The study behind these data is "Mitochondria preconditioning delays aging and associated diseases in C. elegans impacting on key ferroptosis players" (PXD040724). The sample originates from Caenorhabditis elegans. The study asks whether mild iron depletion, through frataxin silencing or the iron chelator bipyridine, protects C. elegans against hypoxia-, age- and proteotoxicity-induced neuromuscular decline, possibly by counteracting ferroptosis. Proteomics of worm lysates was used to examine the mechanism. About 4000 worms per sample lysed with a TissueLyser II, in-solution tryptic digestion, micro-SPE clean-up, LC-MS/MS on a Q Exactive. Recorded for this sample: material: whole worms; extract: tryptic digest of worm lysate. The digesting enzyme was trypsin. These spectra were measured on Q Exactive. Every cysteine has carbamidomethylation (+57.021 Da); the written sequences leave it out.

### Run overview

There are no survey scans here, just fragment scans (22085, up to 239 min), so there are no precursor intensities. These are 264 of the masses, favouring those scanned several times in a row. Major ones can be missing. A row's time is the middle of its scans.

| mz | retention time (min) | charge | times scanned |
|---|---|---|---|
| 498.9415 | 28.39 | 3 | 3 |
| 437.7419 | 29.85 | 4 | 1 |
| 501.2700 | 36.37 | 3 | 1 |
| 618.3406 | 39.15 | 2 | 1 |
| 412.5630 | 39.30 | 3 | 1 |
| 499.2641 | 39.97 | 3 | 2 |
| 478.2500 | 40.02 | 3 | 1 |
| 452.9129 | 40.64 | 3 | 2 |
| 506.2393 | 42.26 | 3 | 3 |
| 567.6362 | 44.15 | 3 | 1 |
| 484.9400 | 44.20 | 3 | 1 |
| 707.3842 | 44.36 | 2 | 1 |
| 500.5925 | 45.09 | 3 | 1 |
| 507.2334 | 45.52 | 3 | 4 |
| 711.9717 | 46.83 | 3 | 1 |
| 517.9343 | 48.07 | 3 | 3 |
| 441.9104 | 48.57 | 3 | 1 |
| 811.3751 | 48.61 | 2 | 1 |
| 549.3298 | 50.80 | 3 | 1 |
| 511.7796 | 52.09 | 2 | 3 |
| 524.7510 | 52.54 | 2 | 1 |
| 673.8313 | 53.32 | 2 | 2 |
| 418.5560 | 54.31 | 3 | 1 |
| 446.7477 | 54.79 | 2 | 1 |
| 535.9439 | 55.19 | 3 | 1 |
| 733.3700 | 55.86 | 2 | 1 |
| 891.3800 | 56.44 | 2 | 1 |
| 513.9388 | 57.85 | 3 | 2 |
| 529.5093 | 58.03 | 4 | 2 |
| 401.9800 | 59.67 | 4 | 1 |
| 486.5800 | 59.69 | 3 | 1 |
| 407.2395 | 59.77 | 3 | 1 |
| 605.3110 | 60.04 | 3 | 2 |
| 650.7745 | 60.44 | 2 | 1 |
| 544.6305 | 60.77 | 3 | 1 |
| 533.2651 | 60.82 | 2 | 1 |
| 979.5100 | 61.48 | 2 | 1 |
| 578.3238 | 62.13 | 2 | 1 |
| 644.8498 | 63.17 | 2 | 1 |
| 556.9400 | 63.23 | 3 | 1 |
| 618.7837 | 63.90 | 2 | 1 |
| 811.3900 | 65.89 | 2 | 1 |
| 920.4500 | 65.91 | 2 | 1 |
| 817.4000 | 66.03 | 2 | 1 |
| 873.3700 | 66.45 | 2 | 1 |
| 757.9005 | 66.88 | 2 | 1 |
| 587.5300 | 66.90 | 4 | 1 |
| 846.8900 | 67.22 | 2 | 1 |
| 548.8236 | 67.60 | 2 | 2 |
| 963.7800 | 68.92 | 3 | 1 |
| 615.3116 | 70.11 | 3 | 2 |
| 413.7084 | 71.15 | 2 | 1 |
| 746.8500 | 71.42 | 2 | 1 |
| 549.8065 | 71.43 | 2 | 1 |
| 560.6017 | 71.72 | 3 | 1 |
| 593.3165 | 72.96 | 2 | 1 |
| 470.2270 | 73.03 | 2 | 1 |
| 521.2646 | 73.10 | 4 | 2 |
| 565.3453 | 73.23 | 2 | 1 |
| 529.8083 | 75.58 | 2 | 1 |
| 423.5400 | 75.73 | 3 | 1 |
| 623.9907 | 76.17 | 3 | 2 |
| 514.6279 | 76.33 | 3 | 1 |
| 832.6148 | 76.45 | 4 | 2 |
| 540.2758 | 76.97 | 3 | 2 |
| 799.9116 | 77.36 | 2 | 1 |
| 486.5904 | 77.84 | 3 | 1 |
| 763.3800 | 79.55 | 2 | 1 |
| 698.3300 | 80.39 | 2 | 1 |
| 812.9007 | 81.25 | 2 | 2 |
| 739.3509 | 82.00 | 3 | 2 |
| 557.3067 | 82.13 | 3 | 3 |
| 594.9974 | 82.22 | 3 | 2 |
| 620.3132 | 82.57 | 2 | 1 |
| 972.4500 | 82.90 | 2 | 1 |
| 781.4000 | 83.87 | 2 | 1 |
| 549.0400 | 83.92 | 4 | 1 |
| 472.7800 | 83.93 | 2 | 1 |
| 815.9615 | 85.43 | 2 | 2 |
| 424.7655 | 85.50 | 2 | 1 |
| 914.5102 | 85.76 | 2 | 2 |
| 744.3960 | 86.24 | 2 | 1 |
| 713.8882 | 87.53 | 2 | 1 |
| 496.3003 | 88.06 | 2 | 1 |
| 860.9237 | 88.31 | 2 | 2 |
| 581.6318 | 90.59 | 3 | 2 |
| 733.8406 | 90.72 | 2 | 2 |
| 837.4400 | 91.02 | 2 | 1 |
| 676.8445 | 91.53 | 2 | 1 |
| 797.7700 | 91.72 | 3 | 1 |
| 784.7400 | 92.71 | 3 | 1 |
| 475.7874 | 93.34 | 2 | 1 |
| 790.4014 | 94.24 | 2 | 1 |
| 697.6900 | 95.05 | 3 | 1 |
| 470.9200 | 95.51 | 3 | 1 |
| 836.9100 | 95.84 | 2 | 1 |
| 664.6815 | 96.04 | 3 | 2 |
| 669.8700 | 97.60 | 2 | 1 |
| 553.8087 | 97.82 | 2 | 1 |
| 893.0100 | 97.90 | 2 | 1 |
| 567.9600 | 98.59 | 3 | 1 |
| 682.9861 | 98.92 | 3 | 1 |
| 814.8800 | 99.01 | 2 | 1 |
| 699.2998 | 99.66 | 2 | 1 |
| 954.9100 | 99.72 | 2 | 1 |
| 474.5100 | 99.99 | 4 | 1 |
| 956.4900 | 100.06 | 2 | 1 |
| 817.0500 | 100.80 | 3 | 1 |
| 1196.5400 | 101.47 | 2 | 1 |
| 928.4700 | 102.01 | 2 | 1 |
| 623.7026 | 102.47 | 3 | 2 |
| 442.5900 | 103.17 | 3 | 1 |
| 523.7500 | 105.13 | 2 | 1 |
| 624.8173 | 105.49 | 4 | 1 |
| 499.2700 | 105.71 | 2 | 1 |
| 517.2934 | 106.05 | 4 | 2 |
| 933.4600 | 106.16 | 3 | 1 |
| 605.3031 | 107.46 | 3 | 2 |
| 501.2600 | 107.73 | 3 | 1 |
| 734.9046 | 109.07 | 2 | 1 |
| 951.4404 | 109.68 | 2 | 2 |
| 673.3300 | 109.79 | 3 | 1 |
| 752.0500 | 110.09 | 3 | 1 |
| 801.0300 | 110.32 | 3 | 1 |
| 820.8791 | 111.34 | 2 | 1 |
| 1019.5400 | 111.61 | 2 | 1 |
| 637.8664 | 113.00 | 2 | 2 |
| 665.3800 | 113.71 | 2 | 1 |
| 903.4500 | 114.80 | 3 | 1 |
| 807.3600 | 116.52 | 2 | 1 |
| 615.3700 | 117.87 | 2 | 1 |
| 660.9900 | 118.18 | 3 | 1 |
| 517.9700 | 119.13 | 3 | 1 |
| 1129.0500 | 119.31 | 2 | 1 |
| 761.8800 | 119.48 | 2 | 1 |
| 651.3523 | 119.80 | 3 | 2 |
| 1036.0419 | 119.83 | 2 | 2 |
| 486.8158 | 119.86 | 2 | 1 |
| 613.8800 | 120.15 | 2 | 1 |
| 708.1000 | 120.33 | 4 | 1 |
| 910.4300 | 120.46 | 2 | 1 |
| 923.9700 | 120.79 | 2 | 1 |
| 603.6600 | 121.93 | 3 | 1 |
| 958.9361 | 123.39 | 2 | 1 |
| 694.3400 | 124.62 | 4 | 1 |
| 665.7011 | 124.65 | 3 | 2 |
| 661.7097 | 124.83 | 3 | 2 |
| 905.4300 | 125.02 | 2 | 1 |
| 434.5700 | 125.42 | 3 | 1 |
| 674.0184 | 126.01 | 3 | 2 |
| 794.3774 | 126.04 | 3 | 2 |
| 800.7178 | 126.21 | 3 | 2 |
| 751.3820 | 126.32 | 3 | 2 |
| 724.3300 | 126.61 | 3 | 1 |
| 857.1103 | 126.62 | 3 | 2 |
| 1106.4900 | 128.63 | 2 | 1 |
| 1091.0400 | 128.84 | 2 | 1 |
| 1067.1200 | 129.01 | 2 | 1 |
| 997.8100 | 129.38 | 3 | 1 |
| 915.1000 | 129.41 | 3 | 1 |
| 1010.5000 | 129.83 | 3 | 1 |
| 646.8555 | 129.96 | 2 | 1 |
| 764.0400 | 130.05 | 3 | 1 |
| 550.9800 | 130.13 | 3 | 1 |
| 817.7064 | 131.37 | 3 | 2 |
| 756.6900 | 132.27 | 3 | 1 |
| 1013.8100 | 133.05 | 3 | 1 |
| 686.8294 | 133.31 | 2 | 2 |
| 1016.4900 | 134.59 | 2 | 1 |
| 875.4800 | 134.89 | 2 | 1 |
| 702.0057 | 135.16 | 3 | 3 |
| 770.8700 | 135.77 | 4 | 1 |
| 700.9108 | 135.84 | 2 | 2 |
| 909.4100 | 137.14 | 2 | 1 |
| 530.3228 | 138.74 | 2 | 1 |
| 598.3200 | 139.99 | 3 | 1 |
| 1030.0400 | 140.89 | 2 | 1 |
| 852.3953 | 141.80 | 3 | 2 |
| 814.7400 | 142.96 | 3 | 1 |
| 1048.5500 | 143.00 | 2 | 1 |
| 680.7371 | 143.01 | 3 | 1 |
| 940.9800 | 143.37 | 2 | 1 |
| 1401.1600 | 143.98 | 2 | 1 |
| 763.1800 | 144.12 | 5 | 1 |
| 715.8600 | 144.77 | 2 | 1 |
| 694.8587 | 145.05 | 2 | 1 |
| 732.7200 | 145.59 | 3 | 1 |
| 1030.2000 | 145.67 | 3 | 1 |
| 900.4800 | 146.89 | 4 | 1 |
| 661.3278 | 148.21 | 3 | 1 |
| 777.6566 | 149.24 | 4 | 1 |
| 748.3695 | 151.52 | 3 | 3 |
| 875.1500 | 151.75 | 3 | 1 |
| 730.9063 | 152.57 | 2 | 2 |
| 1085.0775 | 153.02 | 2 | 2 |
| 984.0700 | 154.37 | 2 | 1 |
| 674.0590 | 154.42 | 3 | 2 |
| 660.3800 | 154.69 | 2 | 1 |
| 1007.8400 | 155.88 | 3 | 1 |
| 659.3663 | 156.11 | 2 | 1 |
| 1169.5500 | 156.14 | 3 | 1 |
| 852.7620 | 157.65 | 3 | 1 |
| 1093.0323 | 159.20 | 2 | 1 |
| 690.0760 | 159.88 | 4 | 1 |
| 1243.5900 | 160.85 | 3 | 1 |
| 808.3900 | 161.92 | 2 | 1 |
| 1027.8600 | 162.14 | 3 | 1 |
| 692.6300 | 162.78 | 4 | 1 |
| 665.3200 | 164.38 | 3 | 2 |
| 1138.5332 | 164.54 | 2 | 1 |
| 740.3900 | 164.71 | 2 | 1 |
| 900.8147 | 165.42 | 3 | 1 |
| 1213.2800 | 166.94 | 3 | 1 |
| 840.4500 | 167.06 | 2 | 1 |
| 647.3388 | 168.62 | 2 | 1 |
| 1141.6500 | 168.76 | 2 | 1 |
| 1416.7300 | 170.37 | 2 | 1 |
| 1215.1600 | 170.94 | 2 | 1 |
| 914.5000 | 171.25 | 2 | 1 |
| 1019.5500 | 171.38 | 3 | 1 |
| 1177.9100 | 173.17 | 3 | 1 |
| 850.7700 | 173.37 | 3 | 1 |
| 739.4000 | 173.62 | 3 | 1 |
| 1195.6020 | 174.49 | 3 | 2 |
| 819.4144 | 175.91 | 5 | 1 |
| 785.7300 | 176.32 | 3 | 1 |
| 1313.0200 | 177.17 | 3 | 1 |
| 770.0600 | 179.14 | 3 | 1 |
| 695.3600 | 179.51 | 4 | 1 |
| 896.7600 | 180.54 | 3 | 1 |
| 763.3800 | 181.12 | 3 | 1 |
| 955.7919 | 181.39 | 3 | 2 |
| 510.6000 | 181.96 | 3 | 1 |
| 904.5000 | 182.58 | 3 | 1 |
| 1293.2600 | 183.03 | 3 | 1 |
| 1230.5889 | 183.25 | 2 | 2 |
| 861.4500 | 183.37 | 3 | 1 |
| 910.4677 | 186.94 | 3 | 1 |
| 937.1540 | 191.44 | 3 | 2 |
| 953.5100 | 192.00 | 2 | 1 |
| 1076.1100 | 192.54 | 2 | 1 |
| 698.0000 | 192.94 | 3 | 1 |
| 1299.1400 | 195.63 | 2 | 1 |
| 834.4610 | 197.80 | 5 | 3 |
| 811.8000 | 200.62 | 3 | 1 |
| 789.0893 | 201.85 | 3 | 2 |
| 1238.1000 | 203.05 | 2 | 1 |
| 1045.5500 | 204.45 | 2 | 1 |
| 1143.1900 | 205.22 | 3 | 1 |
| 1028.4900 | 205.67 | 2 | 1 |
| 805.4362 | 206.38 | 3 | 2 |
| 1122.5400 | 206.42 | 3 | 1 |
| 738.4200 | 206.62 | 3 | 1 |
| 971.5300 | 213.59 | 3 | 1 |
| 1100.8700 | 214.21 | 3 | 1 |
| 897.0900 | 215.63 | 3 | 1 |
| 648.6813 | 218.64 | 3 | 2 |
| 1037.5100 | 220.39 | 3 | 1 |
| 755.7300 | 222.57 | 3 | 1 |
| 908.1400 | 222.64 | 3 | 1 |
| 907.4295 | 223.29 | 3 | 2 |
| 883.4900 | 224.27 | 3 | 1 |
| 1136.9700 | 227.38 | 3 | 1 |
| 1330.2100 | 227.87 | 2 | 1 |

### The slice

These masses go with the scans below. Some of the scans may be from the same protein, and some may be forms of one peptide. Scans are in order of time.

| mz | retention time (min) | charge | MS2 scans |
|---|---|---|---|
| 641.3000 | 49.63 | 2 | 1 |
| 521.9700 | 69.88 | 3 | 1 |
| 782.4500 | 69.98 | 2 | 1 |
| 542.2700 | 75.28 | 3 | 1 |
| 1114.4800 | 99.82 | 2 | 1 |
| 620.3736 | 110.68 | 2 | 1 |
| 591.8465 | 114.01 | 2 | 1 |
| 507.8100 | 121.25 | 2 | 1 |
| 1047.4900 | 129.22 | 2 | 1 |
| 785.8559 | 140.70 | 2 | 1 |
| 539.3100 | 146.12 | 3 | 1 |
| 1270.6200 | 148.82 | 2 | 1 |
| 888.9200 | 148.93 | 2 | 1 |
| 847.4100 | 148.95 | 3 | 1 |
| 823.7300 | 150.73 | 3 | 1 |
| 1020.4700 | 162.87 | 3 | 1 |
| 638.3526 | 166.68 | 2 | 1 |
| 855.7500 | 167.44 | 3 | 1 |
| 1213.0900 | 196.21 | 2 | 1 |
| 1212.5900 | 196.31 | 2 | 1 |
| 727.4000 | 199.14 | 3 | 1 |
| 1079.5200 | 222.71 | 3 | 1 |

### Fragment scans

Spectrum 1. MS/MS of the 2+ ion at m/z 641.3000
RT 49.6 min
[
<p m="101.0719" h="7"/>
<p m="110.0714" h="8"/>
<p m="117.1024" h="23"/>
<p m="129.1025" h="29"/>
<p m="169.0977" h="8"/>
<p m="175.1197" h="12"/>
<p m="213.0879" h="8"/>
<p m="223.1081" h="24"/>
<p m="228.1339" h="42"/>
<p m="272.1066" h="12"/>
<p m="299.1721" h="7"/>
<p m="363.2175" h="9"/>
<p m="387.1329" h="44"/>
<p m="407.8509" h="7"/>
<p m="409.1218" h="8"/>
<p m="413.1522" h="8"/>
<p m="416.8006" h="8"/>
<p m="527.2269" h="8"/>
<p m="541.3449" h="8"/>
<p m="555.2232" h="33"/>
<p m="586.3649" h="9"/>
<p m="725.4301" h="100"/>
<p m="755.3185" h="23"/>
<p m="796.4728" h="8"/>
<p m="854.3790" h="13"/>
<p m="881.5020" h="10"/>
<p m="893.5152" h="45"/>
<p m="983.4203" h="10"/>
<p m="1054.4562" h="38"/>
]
Assigned peaks:
175.1197  y1+ +R
755.3185  y7+
854.3790  y8+ +V
983.4203  y9+ +E
1054.4562  y10+ +A
228.1339  b2+ +VQ
299.1721  b3+ +A
101.0719  Imm-Q
Candidate: VQAEVSSMSGMR [90%]

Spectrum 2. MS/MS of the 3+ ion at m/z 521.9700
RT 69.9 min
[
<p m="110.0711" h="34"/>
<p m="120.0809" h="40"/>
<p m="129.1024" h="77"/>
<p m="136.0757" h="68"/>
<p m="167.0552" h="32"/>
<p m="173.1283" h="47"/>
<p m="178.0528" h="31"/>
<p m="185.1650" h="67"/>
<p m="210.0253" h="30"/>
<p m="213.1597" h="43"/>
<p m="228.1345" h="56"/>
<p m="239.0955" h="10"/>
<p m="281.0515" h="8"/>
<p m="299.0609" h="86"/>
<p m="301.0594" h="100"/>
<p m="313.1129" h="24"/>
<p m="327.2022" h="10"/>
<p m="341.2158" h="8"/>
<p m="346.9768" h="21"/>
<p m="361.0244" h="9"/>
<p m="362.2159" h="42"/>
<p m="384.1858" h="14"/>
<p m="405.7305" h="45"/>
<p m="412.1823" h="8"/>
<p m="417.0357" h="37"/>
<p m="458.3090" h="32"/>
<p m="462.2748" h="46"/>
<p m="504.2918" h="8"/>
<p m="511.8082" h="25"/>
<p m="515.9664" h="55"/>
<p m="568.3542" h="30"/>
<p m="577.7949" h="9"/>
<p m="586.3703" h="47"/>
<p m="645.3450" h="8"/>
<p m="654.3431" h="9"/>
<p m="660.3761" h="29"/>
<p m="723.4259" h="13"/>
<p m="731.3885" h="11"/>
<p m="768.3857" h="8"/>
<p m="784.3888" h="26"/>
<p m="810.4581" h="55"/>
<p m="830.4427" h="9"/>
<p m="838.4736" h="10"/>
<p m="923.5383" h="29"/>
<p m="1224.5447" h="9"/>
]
Assigned peaks:
458.3090  y4+
586.3703  y5+ +Q
723.4259  y6+ +H
362.2159  y6++
810.4581  y7+ +S
405.7305  y7++
923.5383  y8+ +I
462.2748  y8++
511.8082  y9++ +V
568.3542  y10++ +L
313.1129  b3-NH3+
412.1823  b4-NH3+
515.9664  parent-H2O+++
327.2022  internal NVL
110.0711  Imm-H
Candidate: QSNVLVISHQAVLR [99%]

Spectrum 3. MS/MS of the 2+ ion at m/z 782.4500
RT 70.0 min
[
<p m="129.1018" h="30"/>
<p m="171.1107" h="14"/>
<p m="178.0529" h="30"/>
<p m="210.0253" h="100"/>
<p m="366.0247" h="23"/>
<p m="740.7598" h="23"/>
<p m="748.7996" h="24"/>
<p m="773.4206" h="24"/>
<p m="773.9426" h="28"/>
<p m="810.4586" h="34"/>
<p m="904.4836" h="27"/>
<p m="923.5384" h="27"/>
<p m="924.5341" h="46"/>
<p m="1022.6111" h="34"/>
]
Assigned peaks:
810.4586  y7+
923.5384  y8+ +I
1022.6111  y9+ +V
773.9426  parent-NH3++
Candidate: QSNVLVISHQAVLR [60%]; or other [40%]

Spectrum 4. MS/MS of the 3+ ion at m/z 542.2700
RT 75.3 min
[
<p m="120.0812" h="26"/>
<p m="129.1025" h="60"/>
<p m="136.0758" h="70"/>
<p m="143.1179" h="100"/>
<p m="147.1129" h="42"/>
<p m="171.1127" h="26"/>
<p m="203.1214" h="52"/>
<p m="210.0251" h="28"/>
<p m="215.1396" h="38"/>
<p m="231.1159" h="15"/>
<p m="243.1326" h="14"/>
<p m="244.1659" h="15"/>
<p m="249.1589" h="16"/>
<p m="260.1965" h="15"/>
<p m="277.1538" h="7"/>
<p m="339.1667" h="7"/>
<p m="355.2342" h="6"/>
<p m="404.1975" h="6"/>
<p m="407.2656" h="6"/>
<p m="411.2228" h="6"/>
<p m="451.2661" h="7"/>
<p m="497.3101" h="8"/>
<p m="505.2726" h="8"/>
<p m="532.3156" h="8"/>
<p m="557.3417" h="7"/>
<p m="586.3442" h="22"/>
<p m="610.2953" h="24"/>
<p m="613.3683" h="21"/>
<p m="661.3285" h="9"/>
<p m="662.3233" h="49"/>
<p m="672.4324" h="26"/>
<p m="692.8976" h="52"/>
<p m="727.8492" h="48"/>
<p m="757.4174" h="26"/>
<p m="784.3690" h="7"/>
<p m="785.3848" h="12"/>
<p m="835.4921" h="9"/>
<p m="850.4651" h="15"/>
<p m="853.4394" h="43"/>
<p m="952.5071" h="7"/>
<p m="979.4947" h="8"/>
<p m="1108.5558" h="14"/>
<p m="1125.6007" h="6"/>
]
Assigned peaks:
147.1129  y1+ +K
260.1965  y2+ +L
407.2656  y3+ +F
850.4651  y7+
1108.5558  y9+ +EE
662.3233  y11++ +SQ
727.8492  y12++ +M
171.1127  b2+ +GI
129.1025  y1-H2O+
610.2953  y10-NH3++
143.1179  a2+
120.0812  Imm-F
Candidate: GIMSQEEAKEDFLK [99%]

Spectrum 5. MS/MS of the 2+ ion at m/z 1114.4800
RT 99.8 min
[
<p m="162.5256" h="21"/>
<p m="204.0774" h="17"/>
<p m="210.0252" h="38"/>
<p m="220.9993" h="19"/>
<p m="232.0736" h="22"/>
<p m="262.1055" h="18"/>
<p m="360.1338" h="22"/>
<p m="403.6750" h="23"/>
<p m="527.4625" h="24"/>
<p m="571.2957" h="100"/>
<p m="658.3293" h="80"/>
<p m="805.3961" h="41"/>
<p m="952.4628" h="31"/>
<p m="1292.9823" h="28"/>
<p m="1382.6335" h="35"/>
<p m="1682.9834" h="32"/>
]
Assigned peaks:
571.2957  y5+
658.3293  y6+ +S
805.3961  y7+ +F
952.4628  y8+ +F
232.0736  b2+ +AC
204.0774  a2+
Candidate: ACNLEEEGENEFFSPNNAR at M+1 [80%]; or other [20%]

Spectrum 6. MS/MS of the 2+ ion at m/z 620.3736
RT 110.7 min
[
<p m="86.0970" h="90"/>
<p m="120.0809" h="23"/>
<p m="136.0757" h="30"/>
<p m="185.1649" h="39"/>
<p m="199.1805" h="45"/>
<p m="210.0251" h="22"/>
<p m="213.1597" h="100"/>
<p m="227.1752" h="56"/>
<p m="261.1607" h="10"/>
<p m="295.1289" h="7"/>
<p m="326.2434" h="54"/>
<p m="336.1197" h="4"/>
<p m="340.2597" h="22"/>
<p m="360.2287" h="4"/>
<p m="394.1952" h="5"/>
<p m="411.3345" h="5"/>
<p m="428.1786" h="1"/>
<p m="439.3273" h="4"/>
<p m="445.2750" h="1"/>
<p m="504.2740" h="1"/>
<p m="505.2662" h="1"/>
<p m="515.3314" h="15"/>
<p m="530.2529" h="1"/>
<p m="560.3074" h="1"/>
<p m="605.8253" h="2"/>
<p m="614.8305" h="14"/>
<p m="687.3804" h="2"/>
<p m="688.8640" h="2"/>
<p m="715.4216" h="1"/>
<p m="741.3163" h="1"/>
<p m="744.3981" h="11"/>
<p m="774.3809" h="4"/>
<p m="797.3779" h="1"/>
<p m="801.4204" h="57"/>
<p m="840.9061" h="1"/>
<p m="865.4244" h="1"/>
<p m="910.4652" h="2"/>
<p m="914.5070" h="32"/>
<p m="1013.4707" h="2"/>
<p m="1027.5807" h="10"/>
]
Assigned peaks:
515.3314  y5+
687.3804  y7+ +GD
744.3981  y8+ +G
801.4204  y9+ +G
914.5070  y10+ +I
1027.5807  y11+ +I
213.1597  b2+ +VL
326.2434  b3+ +I
439.3273  b4+ +I
185.1649  a2+
411.3345  a4+
199.1805  internal LI-CO
227.1752  internal LI
340.2597  internal LII
86.0970  Imm-L/I
Candidate: VLIIGGGDGGILR [99%]

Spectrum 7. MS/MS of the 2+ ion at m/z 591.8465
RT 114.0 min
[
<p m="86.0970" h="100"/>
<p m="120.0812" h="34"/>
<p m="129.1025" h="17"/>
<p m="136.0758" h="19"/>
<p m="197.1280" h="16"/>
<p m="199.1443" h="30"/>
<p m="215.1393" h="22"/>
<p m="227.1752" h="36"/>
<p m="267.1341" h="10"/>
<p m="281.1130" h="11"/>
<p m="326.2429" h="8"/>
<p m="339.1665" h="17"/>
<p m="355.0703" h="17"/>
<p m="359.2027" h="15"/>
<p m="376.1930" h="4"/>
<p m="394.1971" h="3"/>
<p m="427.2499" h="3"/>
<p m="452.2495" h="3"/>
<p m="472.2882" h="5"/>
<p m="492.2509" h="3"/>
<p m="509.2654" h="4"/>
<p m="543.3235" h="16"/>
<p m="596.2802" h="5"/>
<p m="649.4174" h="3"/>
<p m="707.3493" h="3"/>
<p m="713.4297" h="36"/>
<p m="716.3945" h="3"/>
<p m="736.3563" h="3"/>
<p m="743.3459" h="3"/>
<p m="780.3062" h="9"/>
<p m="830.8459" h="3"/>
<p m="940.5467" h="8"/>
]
Assigned peaks:
359.2027  y3+ +PSR
472.2882  y4+ +L
543.3235  y5+ +A
713.4297  y7+ +GL
940.5467  y9+ +NL
339.1665  b3-H2O+
452.2495  b4-H2O+
509.2654  b5-H2O+
215.1393  a2+
86.0970  Imm-L/I
Candidate: EINLGLALPSR [99%]

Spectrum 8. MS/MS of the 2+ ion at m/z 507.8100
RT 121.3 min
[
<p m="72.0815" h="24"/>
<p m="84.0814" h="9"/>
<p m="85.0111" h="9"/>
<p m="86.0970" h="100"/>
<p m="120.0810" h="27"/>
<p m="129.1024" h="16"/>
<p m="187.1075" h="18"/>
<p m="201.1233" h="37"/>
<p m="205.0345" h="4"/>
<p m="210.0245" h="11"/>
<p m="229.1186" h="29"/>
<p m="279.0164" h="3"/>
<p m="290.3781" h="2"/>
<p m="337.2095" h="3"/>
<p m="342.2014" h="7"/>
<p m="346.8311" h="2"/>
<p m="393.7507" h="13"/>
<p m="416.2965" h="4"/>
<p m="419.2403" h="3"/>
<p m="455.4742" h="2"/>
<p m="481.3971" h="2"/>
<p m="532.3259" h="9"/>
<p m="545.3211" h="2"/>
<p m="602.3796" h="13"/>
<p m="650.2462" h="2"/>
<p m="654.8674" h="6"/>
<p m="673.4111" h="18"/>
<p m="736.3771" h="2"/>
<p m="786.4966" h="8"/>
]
Assigned peaks:
416.2965  y3+ +LRK
602.3796  y4+ +W
673.4111  y5+ +A
337.2095  y5++
786.4966  y6+ +L
393.7507  y6++
229.1186  b2+ +DL
342.2014  b3+ +L
129.1024  y1-H2O+
201.1233  a2+
84.0814  Imm-K-NH3
86.0970  Imm-L/I
Candidate: DLLAWLRK [99%]

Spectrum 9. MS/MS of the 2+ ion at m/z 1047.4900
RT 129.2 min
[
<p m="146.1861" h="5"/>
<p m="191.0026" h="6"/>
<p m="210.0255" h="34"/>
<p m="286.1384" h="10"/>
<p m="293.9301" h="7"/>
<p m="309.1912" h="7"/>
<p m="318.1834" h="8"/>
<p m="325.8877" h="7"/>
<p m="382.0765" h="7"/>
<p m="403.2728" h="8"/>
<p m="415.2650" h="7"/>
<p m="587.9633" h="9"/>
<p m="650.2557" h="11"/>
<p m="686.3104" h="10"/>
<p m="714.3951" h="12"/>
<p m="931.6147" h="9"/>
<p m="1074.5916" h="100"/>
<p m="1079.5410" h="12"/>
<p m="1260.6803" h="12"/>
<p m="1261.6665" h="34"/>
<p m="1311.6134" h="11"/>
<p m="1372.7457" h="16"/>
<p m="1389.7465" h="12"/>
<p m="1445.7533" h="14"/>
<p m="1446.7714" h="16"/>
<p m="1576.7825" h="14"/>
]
Assigned peaks:
1074.5916  y10+
1260.6803  y11+ +W
1445.7533  y14+ +GGA
1576.7825  y15+ +M
Candidate: SDGQEMGGAWPGQAFSLQVK at M+1 [55%]; or other [45%]

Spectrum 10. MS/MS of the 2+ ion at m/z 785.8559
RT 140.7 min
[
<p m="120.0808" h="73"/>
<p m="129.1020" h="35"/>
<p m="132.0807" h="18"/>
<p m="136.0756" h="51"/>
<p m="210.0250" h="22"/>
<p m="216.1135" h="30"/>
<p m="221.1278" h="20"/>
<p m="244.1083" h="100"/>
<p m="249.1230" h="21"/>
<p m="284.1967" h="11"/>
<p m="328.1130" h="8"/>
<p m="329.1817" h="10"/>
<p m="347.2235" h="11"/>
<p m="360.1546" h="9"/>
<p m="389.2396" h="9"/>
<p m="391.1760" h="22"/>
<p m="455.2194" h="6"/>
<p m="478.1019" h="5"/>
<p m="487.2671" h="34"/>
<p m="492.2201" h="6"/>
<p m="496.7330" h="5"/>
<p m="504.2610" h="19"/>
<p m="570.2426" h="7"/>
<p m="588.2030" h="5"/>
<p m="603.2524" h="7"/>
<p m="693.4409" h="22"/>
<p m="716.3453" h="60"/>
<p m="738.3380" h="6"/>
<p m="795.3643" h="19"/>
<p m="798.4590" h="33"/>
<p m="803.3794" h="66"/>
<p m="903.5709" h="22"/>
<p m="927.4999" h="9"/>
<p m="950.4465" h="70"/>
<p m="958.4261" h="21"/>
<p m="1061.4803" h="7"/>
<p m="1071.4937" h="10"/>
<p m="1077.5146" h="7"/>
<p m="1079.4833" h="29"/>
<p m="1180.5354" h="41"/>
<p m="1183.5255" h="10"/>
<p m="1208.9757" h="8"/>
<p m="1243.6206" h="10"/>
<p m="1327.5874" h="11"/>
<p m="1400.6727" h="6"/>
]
Assigned peaks:
389.2396  y3+ +LEK
504.2610  y4+ +D
716.3453  y6+ +PD
803.3794  y7+ +S
950.4465  y8+ +F
1079.4833  y9+ +E
1180.5354  y10+ +T
1327.5874  y11+ +F
244.1083  b2+ +GW
391.1760  b3+ +F
492.2201  b4+ +T
129.1020  y1-H2O+
1061.4803  y9-H2O+
603.2524  b5-H2O+
216.1135  a2+
221.1278  internal FT-CO
249.1230  internal FT
328.1130  internal PDD
570.2426  internal PDDLE
120.0808  Imm-F
Candidate: GWFTEFSPDDLEK [99%]

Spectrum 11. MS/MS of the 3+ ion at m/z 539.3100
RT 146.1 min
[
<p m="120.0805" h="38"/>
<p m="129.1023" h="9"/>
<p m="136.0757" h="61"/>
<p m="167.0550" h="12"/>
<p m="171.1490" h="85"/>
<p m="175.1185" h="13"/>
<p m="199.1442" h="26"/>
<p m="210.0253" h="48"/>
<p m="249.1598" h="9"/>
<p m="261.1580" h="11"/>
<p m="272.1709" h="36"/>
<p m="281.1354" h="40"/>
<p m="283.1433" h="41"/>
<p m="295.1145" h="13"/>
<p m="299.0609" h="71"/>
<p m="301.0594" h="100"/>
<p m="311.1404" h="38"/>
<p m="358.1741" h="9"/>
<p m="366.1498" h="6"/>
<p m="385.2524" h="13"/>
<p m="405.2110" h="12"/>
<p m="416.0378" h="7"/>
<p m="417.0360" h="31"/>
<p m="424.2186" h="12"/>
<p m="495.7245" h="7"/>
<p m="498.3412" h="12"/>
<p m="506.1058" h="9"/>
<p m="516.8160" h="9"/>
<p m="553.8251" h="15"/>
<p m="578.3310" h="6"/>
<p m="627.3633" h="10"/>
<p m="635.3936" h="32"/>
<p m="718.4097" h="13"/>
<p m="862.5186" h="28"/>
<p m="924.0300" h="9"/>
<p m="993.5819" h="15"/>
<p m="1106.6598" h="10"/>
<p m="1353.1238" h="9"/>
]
Assigned peaks:
175.1185  y1+ +R
272.1709  y2+ +P
385.2524  y3+ +L
498.3412  y4+ +L
635.3936  y5+ +H
862.5186  y7+ +NI
993.5819  y8+ +M
1106.6598  y9+ +L
553.8251  y9++
627.3633  y10++ +F
199.1442  b2+ +VV
171.1490  a2+
261.1580  internal FL
283.1433  internal YF-CO
311.1404  internal YF
424.2186  internal YFL
120.0805  Imm-F
136.0757  Imm-Y
Candidate: VVYFLMNIHLLPR at M+1 [99%]

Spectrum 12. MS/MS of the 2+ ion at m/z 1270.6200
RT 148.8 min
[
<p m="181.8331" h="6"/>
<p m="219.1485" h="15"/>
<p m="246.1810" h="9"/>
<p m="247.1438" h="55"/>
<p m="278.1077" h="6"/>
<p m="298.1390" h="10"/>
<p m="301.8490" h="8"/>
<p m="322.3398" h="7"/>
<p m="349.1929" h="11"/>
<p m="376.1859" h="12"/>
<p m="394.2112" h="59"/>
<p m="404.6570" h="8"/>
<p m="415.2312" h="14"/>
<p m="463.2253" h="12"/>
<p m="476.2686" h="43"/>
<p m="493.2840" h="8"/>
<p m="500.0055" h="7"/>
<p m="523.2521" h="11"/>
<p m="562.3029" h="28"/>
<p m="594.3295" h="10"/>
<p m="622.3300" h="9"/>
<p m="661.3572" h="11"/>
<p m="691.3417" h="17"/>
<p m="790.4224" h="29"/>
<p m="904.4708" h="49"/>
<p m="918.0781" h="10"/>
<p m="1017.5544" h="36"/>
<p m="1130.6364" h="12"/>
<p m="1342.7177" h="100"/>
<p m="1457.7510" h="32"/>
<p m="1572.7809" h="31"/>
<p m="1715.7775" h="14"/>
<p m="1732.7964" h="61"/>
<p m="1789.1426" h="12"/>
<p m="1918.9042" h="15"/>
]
Assigned peaks:
246.1810  y2+ +VK
476.2686  y4+ +TE
790.4224  y7+ +SNI
904.4708  y8+ +N
1017.5544  y9+ +I
1130.6364  y10+ +I
1342.7177  y12+ +PD
1457.7510  y13+ +D
1572.7809  y14+ +D
1732.7964  y15+ +C
1918.9042  y17+ +SV
247.1438  b2+ +VF
394.2112  b3+ +F
493.2840  b4+ +V
622.3300  b5+ +E
1715.7775  y15-NH3+
691.3417  b6-H2O+
219.1485  a2+
594.3295  a5+
376.1859  internal FVE
523.2521  internal FFVE
Candidate: VFFVESVCDDPDIINSNITEVK [99%]

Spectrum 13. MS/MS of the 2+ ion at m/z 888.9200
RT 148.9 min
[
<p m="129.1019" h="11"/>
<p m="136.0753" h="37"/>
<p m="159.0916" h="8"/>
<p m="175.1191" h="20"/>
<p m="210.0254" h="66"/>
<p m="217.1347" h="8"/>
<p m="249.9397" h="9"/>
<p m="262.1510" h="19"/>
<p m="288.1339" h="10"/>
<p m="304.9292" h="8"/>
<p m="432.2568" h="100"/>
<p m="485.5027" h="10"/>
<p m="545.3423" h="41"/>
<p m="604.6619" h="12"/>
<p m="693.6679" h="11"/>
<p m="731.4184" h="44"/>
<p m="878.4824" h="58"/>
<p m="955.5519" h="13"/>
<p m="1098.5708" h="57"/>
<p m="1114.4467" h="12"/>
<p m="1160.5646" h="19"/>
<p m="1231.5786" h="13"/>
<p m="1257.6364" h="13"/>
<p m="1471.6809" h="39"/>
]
Assigned peaks:
175.1191  y1+ +R
262.1510  y2+ +S
432.2568  y4+ +GL
545.3423  y5+ +I
731.4184  y6+ +W
878.4824  y7+ +F
1098.5708  y9+ +GY
1471.6809  y13+
288.1339  b3-H2O+
136.0753  Imm-Y
159.0916  Imm-W
Candidate: SAFGSNDGYFWIGLSR [99%]

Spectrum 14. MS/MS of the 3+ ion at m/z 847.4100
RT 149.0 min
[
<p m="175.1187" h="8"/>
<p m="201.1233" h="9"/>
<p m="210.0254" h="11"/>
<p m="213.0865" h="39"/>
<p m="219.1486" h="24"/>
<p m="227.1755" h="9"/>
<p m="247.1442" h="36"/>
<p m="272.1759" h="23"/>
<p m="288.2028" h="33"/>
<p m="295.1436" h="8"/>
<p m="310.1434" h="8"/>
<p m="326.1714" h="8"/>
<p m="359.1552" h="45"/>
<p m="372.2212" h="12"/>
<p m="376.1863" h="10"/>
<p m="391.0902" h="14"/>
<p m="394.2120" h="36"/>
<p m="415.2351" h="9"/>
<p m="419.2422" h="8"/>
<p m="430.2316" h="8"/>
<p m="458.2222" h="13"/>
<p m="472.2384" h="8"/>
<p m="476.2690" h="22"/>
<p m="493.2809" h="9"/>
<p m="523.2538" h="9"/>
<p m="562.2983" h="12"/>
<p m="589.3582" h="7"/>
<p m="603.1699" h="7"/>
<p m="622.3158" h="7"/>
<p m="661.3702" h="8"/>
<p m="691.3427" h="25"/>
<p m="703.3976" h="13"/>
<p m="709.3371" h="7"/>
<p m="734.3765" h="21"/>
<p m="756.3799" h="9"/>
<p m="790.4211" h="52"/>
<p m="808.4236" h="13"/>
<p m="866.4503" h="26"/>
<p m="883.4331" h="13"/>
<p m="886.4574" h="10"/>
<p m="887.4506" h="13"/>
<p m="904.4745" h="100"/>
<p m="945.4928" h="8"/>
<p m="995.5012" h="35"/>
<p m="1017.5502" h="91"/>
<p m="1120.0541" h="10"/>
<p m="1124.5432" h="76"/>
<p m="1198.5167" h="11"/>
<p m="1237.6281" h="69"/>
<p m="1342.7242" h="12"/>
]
The same neutral mass as scan 12, in a different charge state and at about the same time. Recurring here: that scan's b3+, b4+, b5+, y4+, y7+, y8+, y9+ and y12+.
Assigned peaks:
476.2690  y4+
589.3582  y5+ +I
703.3976  y6+ +N
790.4211  y7+ +S
904.4745  y8+ +N
1017.5502  y9+ +I
1342.7242  y12+ +PDI
247.1442  b2+ +VF
394.2120  b3+ +F
493.2809  b4+ +V
622.3158  b5+ +E
808.4236  b7+ +SV
1198.5167  b10+ +CDD
886.4574  y8-H2O+
887.4506  y8-NH3+
691.3427  b6-H2O+
219.1486  a2+
213.0865  internal DP
227.1755  internal II
295.1436  internal FF
326.1714  internal PDI
376.1863  internal FVE
391.0902  internal CDD
458.2222  internal NITE
523.2538  internal FFVE
Candidate: VFFVESVCDDPDIINSNITEVK [99%]

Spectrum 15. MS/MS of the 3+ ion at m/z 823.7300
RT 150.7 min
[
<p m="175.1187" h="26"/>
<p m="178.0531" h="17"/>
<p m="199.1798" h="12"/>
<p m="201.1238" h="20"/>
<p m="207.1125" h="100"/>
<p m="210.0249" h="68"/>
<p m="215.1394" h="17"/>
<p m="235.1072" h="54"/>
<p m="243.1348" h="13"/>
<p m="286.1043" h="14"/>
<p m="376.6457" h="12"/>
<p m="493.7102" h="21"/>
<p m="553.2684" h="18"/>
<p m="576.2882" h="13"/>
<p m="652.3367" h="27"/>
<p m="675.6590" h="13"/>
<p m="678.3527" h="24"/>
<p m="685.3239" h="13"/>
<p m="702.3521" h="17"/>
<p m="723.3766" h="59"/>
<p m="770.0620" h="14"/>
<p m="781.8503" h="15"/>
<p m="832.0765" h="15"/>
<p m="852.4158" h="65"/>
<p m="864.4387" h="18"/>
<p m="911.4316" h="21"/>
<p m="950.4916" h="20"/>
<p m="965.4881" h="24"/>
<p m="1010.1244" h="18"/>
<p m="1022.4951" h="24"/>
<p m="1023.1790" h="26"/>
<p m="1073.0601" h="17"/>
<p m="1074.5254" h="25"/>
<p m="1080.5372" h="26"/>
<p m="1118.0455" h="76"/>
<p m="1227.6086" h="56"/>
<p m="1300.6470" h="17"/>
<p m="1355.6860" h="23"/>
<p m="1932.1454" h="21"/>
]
Assigned peaks:
175.1187  y1+ +R
553.2684  y4+ +NTY
652.3367  y5+ +V
723.3766  y6+ +A
852.4158  y7+ +E
965.4881  y8+ +I
1080.5372  y9+ +D
1227.6086  y10+ +F
1355.6860  y11+ +K
678.3527  y11++
235.1072  b2+ +AY
864.4387  y14-NH3++
207.1125  a2+
215.1394  internal EI-CO
243.1348  internal EI
Candidate: AYSCEIELFKFDIEAVNTYR at M+1 [99%]

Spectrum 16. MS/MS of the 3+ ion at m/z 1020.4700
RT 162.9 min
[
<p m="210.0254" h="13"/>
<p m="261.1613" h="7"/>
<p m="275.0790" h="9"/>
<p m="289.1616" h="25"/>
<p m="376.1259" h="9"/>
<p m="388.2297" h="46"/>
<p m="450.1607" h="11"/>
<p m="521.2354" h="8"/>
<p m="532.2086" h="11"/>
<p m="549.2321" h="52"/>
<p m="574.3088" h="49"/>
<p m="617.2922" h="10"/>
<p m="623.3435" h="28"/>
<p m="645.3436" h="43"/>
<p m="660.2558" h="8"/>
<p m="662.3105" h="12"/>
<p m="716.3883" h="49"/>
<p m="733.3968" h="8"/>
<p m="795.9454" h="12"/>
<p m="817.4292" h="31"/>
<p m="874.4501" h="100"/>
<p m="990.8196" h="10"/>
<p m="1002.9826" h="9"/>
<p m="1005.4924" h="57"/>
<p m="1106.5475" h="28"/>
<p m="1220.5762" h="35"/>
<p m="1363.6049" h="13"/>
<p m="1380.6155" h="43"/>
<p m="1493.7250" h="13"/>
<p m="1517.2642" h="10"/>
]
Assigned peaks:
289.1616  y2+ +NR
388.2297  y3+ +V
574.3088  y4+ +W
645.3436  y5+ +A
716.3883  y6+ +A
817.4292  y7+ +T
874.4501  y8+ +G
1005.4924  y9+ +M
1106.5475  y10+ +T
1220.5762  y11+ +N
1380.6155  y12+ +C
450.1607  b4+
549.2321  b5+ +V
662.3105  b6+ +I
532.2086  b5-NH3+
521.2354  a5+
275.0790  internal CN
376.1259  internal CNT
Candidate: DGYNVIVYNGNEDLICNTMGTAAWVNR [99%]

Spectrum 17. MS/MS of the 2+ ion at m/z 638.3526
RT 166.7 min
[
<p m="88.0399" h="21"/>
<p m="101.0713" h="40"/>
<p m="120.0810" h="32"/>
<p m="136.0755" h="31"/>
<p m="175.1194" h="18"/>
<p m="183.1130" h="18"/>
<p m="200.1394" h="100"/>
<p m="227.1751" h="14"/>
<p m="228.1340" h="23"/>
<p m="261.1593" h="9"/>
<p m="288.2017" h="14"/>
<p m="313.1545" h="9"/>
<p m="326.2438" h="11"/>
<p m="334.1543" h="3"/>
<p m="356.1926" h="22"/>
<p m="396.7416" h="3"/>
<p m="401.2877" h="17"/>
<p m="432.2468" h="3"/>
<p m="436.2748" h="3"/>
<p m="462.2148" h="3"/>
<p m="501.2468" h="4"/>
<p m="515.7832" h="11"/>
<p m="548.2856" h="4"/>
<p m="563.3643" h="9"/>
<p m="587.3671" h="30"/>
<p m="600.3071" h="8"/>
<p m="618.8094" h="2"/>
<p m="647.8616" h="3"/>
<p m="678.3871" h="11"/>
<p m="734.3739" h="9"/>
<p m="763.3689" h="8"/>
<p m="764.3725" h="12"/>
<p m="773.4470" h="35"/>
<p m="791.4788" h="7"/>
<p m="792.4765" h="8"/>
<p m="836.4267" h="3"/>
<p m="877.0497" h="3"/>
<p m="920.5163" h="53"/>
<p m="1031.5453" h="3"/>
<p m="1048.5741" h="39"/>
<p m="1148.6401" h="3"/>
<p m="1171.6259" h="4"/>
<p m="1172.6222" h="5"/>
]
Assigned peaks:
175.1194  y1+ +R
288.2017  y2+ +L
401.2877  y3+ +I
587.3671  y4+ +W
773.4470  y5+ +W
920.5163  y6+ +F
1048.5741  y7+ +Q
228.1340  b2+ +NL
356.1926  b3+ +Q
1031.5453  y7-NH3+
200.1394  a2+
227.1751  internal IL
334.1543  internal FW
462.2148  internal QFW
101.0713  Imm-Q
120.0810  Imm-F
Candidate: NLQFWWILR [99%]

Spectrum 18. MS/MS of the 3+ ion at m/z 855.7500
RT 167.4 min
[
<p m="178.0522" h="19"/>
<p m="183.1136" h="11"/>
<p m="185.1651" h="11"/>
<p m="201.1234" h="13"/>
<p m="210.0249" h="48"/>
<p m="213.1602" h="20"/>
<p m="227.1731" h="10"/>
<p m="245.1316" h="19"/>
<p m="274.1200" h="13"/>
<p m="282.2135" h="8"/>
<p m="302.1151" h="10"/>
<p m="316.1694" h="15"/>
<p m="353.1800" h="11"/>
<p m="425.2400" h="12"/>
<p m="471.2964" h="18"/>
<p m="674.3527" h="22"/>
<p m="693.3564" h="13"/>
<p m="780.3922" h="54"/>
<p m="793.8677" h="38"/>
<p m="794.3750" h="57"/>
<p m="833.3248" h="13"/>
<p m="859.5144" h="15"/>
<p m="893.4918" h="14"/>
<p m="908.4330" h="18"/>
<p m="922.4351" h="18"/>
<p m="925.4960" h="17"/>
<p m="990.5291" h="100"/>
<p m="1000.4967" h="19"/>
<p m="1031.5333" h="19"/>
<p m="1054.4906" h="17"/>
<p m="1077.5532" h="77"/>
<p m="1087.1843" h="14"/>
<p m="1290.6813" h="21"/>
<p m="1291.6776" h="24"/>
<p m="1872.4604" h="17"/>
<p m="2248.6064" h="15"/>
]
Assigned peaks:
693.3564  y6+
780.3922  y7+ +S
893.4918  y8+ +I
990.5291  y9+ +P
1077.5532  y10+ +S
1291.6776  y12+ +DV
245.1316  b2+ +IM
316.1694  b3+ +A
Candidate: IMAYFTSTTAWDVSPISTMNSLK at M+1 [90%]

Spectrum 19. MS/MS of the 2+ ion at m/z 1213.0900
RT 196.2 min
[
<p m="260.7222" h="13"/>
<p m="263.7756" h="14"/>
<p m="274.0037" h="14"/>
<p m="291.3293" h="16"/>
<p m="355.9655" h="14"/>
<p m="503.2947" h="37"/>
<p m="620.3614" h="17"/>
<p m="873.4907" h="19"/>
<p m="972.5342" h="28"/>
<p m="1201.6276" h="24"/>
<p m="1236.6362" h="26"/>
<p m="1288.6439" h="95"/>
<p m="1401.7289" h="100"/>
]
Assigned peaks:
503.2947  y4+
873.4907  y7+ +EQI
972.5342  y8+ +V
1201.6276  y10+ +ND
1288.6439  y11+ +S
1401.7289  y12+ +L
Candidate: LAEMSMFN[+0.9840]VLSNDVEQISQLR [45%]; or LAEMSMFNVLSNDVEQISQLR at M+1 [45%]
The extra dalton could be deamidation or an isotope peak.

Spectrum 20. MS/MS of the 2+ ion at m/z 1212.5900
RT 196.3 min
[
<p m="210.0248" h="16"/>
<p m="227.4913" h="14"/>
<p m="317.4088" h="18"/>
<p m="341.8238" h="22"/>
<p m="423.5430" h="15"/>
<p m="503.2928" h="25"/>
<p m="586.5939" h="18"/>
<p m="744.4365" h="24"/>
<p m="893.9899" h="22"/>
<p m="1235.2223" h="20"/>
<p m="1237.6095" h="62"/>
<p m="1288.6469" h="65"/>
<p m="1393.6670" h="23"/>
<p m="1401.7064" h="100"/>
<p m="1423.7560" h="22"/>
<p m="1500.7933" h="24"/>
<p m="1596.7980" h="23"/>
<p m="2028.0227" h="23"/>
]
Assigned peaks:
503.2928  y4+
744.4365  y6+ +QI
1288.6469  y11+
1500.7933  y13+ +VL
Candidate: LAEMSMFNVLSNDVEQISQLR [90%]

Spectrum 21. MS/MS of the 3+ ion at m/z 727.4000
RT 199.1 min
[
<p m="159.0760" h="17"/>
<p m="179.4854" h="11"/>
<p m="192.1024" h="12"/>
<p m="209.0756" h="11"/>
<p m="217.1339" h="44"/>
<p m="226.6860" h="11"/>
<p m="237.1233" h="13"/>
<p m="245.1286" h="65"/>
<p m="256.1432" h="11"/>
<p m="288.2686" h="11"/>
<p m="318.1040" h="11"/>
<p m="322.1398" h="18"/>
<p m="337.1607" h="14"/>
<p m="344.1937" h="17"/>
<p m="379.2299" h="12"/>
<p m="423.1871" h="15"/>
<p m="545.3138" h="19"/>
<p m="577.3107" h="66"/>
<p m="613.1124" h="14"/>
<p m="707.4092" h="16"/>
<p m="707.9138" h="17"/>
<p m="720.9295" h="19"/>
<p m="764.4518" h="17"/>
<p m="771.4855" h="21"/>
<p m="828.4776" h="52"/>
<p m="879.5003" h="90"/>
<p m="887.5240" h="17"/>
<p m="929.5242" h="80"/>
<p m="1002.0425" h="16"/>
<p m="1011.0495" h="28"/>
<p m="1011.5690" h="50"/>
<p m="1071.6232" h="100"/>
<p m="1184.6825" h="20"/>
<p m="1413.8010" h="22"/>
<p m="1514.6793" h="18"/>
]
Assigned peaks:
545.3138  y4+
771.4855  y6+ +LL
1071.6232  y9+ +GKD
1413.8010  y12+ +TQI
707.4092  y12++
828.4776  y14++ +EI
929.5242  y16++ +TT
1011.0495  y17++ +Y
159.0760  b2+ +SA
322.1398  b3+ +Y
423.1871  b4+ +T
1002.0425  y17-H2O++
707.9138  y12++ M+1
Candidate: SAYTTEITQIGKDLLAWLR at M+1 [90%]

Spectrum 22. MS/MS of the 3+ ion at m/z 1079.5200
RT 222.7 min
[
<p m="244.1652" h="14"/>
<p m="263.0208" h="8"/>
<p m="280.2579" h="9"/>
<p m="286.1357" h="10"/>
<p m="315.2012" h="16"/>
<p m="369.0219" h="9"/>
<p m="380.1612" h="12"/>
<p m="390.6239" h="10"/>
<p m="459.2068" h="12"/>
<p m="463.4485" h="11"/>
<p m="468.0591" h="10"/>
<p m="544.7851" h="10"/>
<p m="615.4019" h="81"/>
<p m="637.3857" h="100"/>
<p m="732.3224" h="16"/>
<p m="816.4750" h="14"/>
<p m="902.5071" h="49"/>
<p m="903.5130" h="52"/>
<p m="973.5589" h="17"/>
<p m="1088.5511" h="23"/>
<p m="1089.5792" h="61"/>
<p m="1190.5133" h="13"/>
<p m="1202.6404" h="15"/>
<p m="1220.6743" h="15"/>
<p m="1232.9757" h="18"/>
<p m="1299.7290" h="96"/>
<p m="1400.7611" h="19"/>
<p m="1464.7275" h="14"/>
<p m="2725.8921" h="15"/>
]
Assigned peaks:
816.4750  y7+
903.5130  y8+ +S
1089.5792  y9+ +W
1299.7290  y11+ +PI
1400.7611  y12+ +T
732.3224  b8+
380.1612  internal FMT
Candidate: FGGQAGDVFSYQQGDFMTPIWSTVDQLLK at M+1 [55%]; or other [45%]

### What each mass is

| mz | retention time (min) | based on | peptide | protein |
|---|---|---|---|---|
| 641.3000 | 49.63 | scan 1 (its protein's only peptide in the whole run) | VQAEVSSMSGMR | C24B9.3 (rests on one peptide) |
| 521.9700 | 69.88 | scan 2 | QSNVLVISHQAVLR | pfkb-1.1 |
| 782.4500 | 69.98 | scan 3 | QSNVLVISHQAVLR (uncertain) | pfkb-1.1, if the peptide is right |
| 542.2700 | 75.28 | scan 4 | GIMSQEEAKEDFLK | pfkb-1.1 |
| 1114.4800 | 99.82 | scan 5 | ACNLEEEGENEFFSPNNAR at M+1 (uncertain) | pfkb-1.1, if the peptide is right |
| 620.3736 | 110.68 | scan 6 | VLIIGGGDGGILR | spds-1 |
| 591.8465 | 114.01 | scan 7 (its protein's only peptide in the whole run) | EINLGLALPSR | C08F8.3 (rests on one peptide) |
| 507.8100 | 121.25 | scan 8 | DLLAWLRK | Retinoid-inducible serine carboxypeptidase (G5EDP0) |
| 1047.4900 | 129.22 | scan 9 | SDGQEMGGAWPGQAFSLQVK at M+1 (uncertain) | spds-1, if the peptide is right |
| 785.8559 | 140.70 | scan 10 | GWFTEFSPDDLEK | spds-1 |
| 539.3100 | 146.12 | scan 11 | VVYFLMNIHLLPR at M+1 | pfkb-1.1 |
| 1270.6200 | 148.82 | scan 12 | VFFVESVCDDPDIINSNITEVK | pfkb-1.1 |
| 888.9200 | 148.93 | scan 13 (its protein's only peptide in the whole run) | SAFGSNDGYFWIGLSR | clec-84 (rests on one peptide) |
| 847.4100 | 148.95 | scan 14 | VFFVESVCDDPDIINSNITEVK | pfkb-1.1 |
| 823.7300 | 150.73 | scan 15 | AYSCEIELFKFDIEAVNTYR at M+1 | pfkb-1.1 |
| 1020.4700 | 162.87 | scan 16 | DGYNVIVYNGNEDLICNTMGTAAWVNR | Retinoid-inducible serine carboxypeptidase (G5EDP0) |
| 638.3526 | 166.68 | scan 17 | NLQFWWILR | Retinoid-inducible serine carboxypeptidase (G5EDP0) |
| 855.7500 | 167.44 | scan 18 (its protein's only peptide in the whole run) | IMAYFTSTTAWDVSPISTMNSLK at M+1 | C24B9.3 (rests on one peptide) |
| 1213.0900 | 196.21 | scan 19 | LAEMSMFN[+0.9840]VLSNDVEQISQLR (uncertain) | unc-57 |
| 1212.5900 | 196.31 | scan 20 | LAEMSMFNVLSNDVEQISQLR | unc-57 |
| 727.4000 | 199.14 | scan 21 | SAYTTEITQIGKDLLAWLR at M+1 | Retinoid-inducible serine carboxypeptidase (G5EDP0) |
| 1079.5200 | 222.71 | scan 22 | FGGQAGDVFSYQQGDFMTPIWSTVDQLLK at M+1 (uncertain) | Retinoid-inducible serine carboxypeptidase (G5EDP0), if the peptide is right |

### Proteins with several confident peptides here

- Scans 1 and 18: 2 peptides of VWFA domain-containing protein (C24B9.3, O76430). These scans cover residues 123-134 and 353-375 of its 429 residues.
- Scans 2, 4, 11, 12, 14 and 15: 5 peptides of 6-phosphofructo-2-kinase domain-containing protein (pfkb-1.1, Q9N590). These scans cover residues 148-169, 177-190, 235-247, 383-396 and 427-446 of its 450 residues. Scans 3 and 5 may belong here too.
- Scans 6 and 10: 2 peptides of PABS domain-containing protein (spds-1, B4E3X6). These scans cover residues 7-19 and 112-124 of its 366 residues. Scan 9 may belong here too.
- Scans 8, 16, 17 and 21: 4 peptides of Retinoid-inducible serine carboxypeptidase (CELE_Y32F6A.5, G5EDP0). These scans cover residues 120-139, 352-378 and 411-419 of its 445 residues. Scan 22 may belong here too.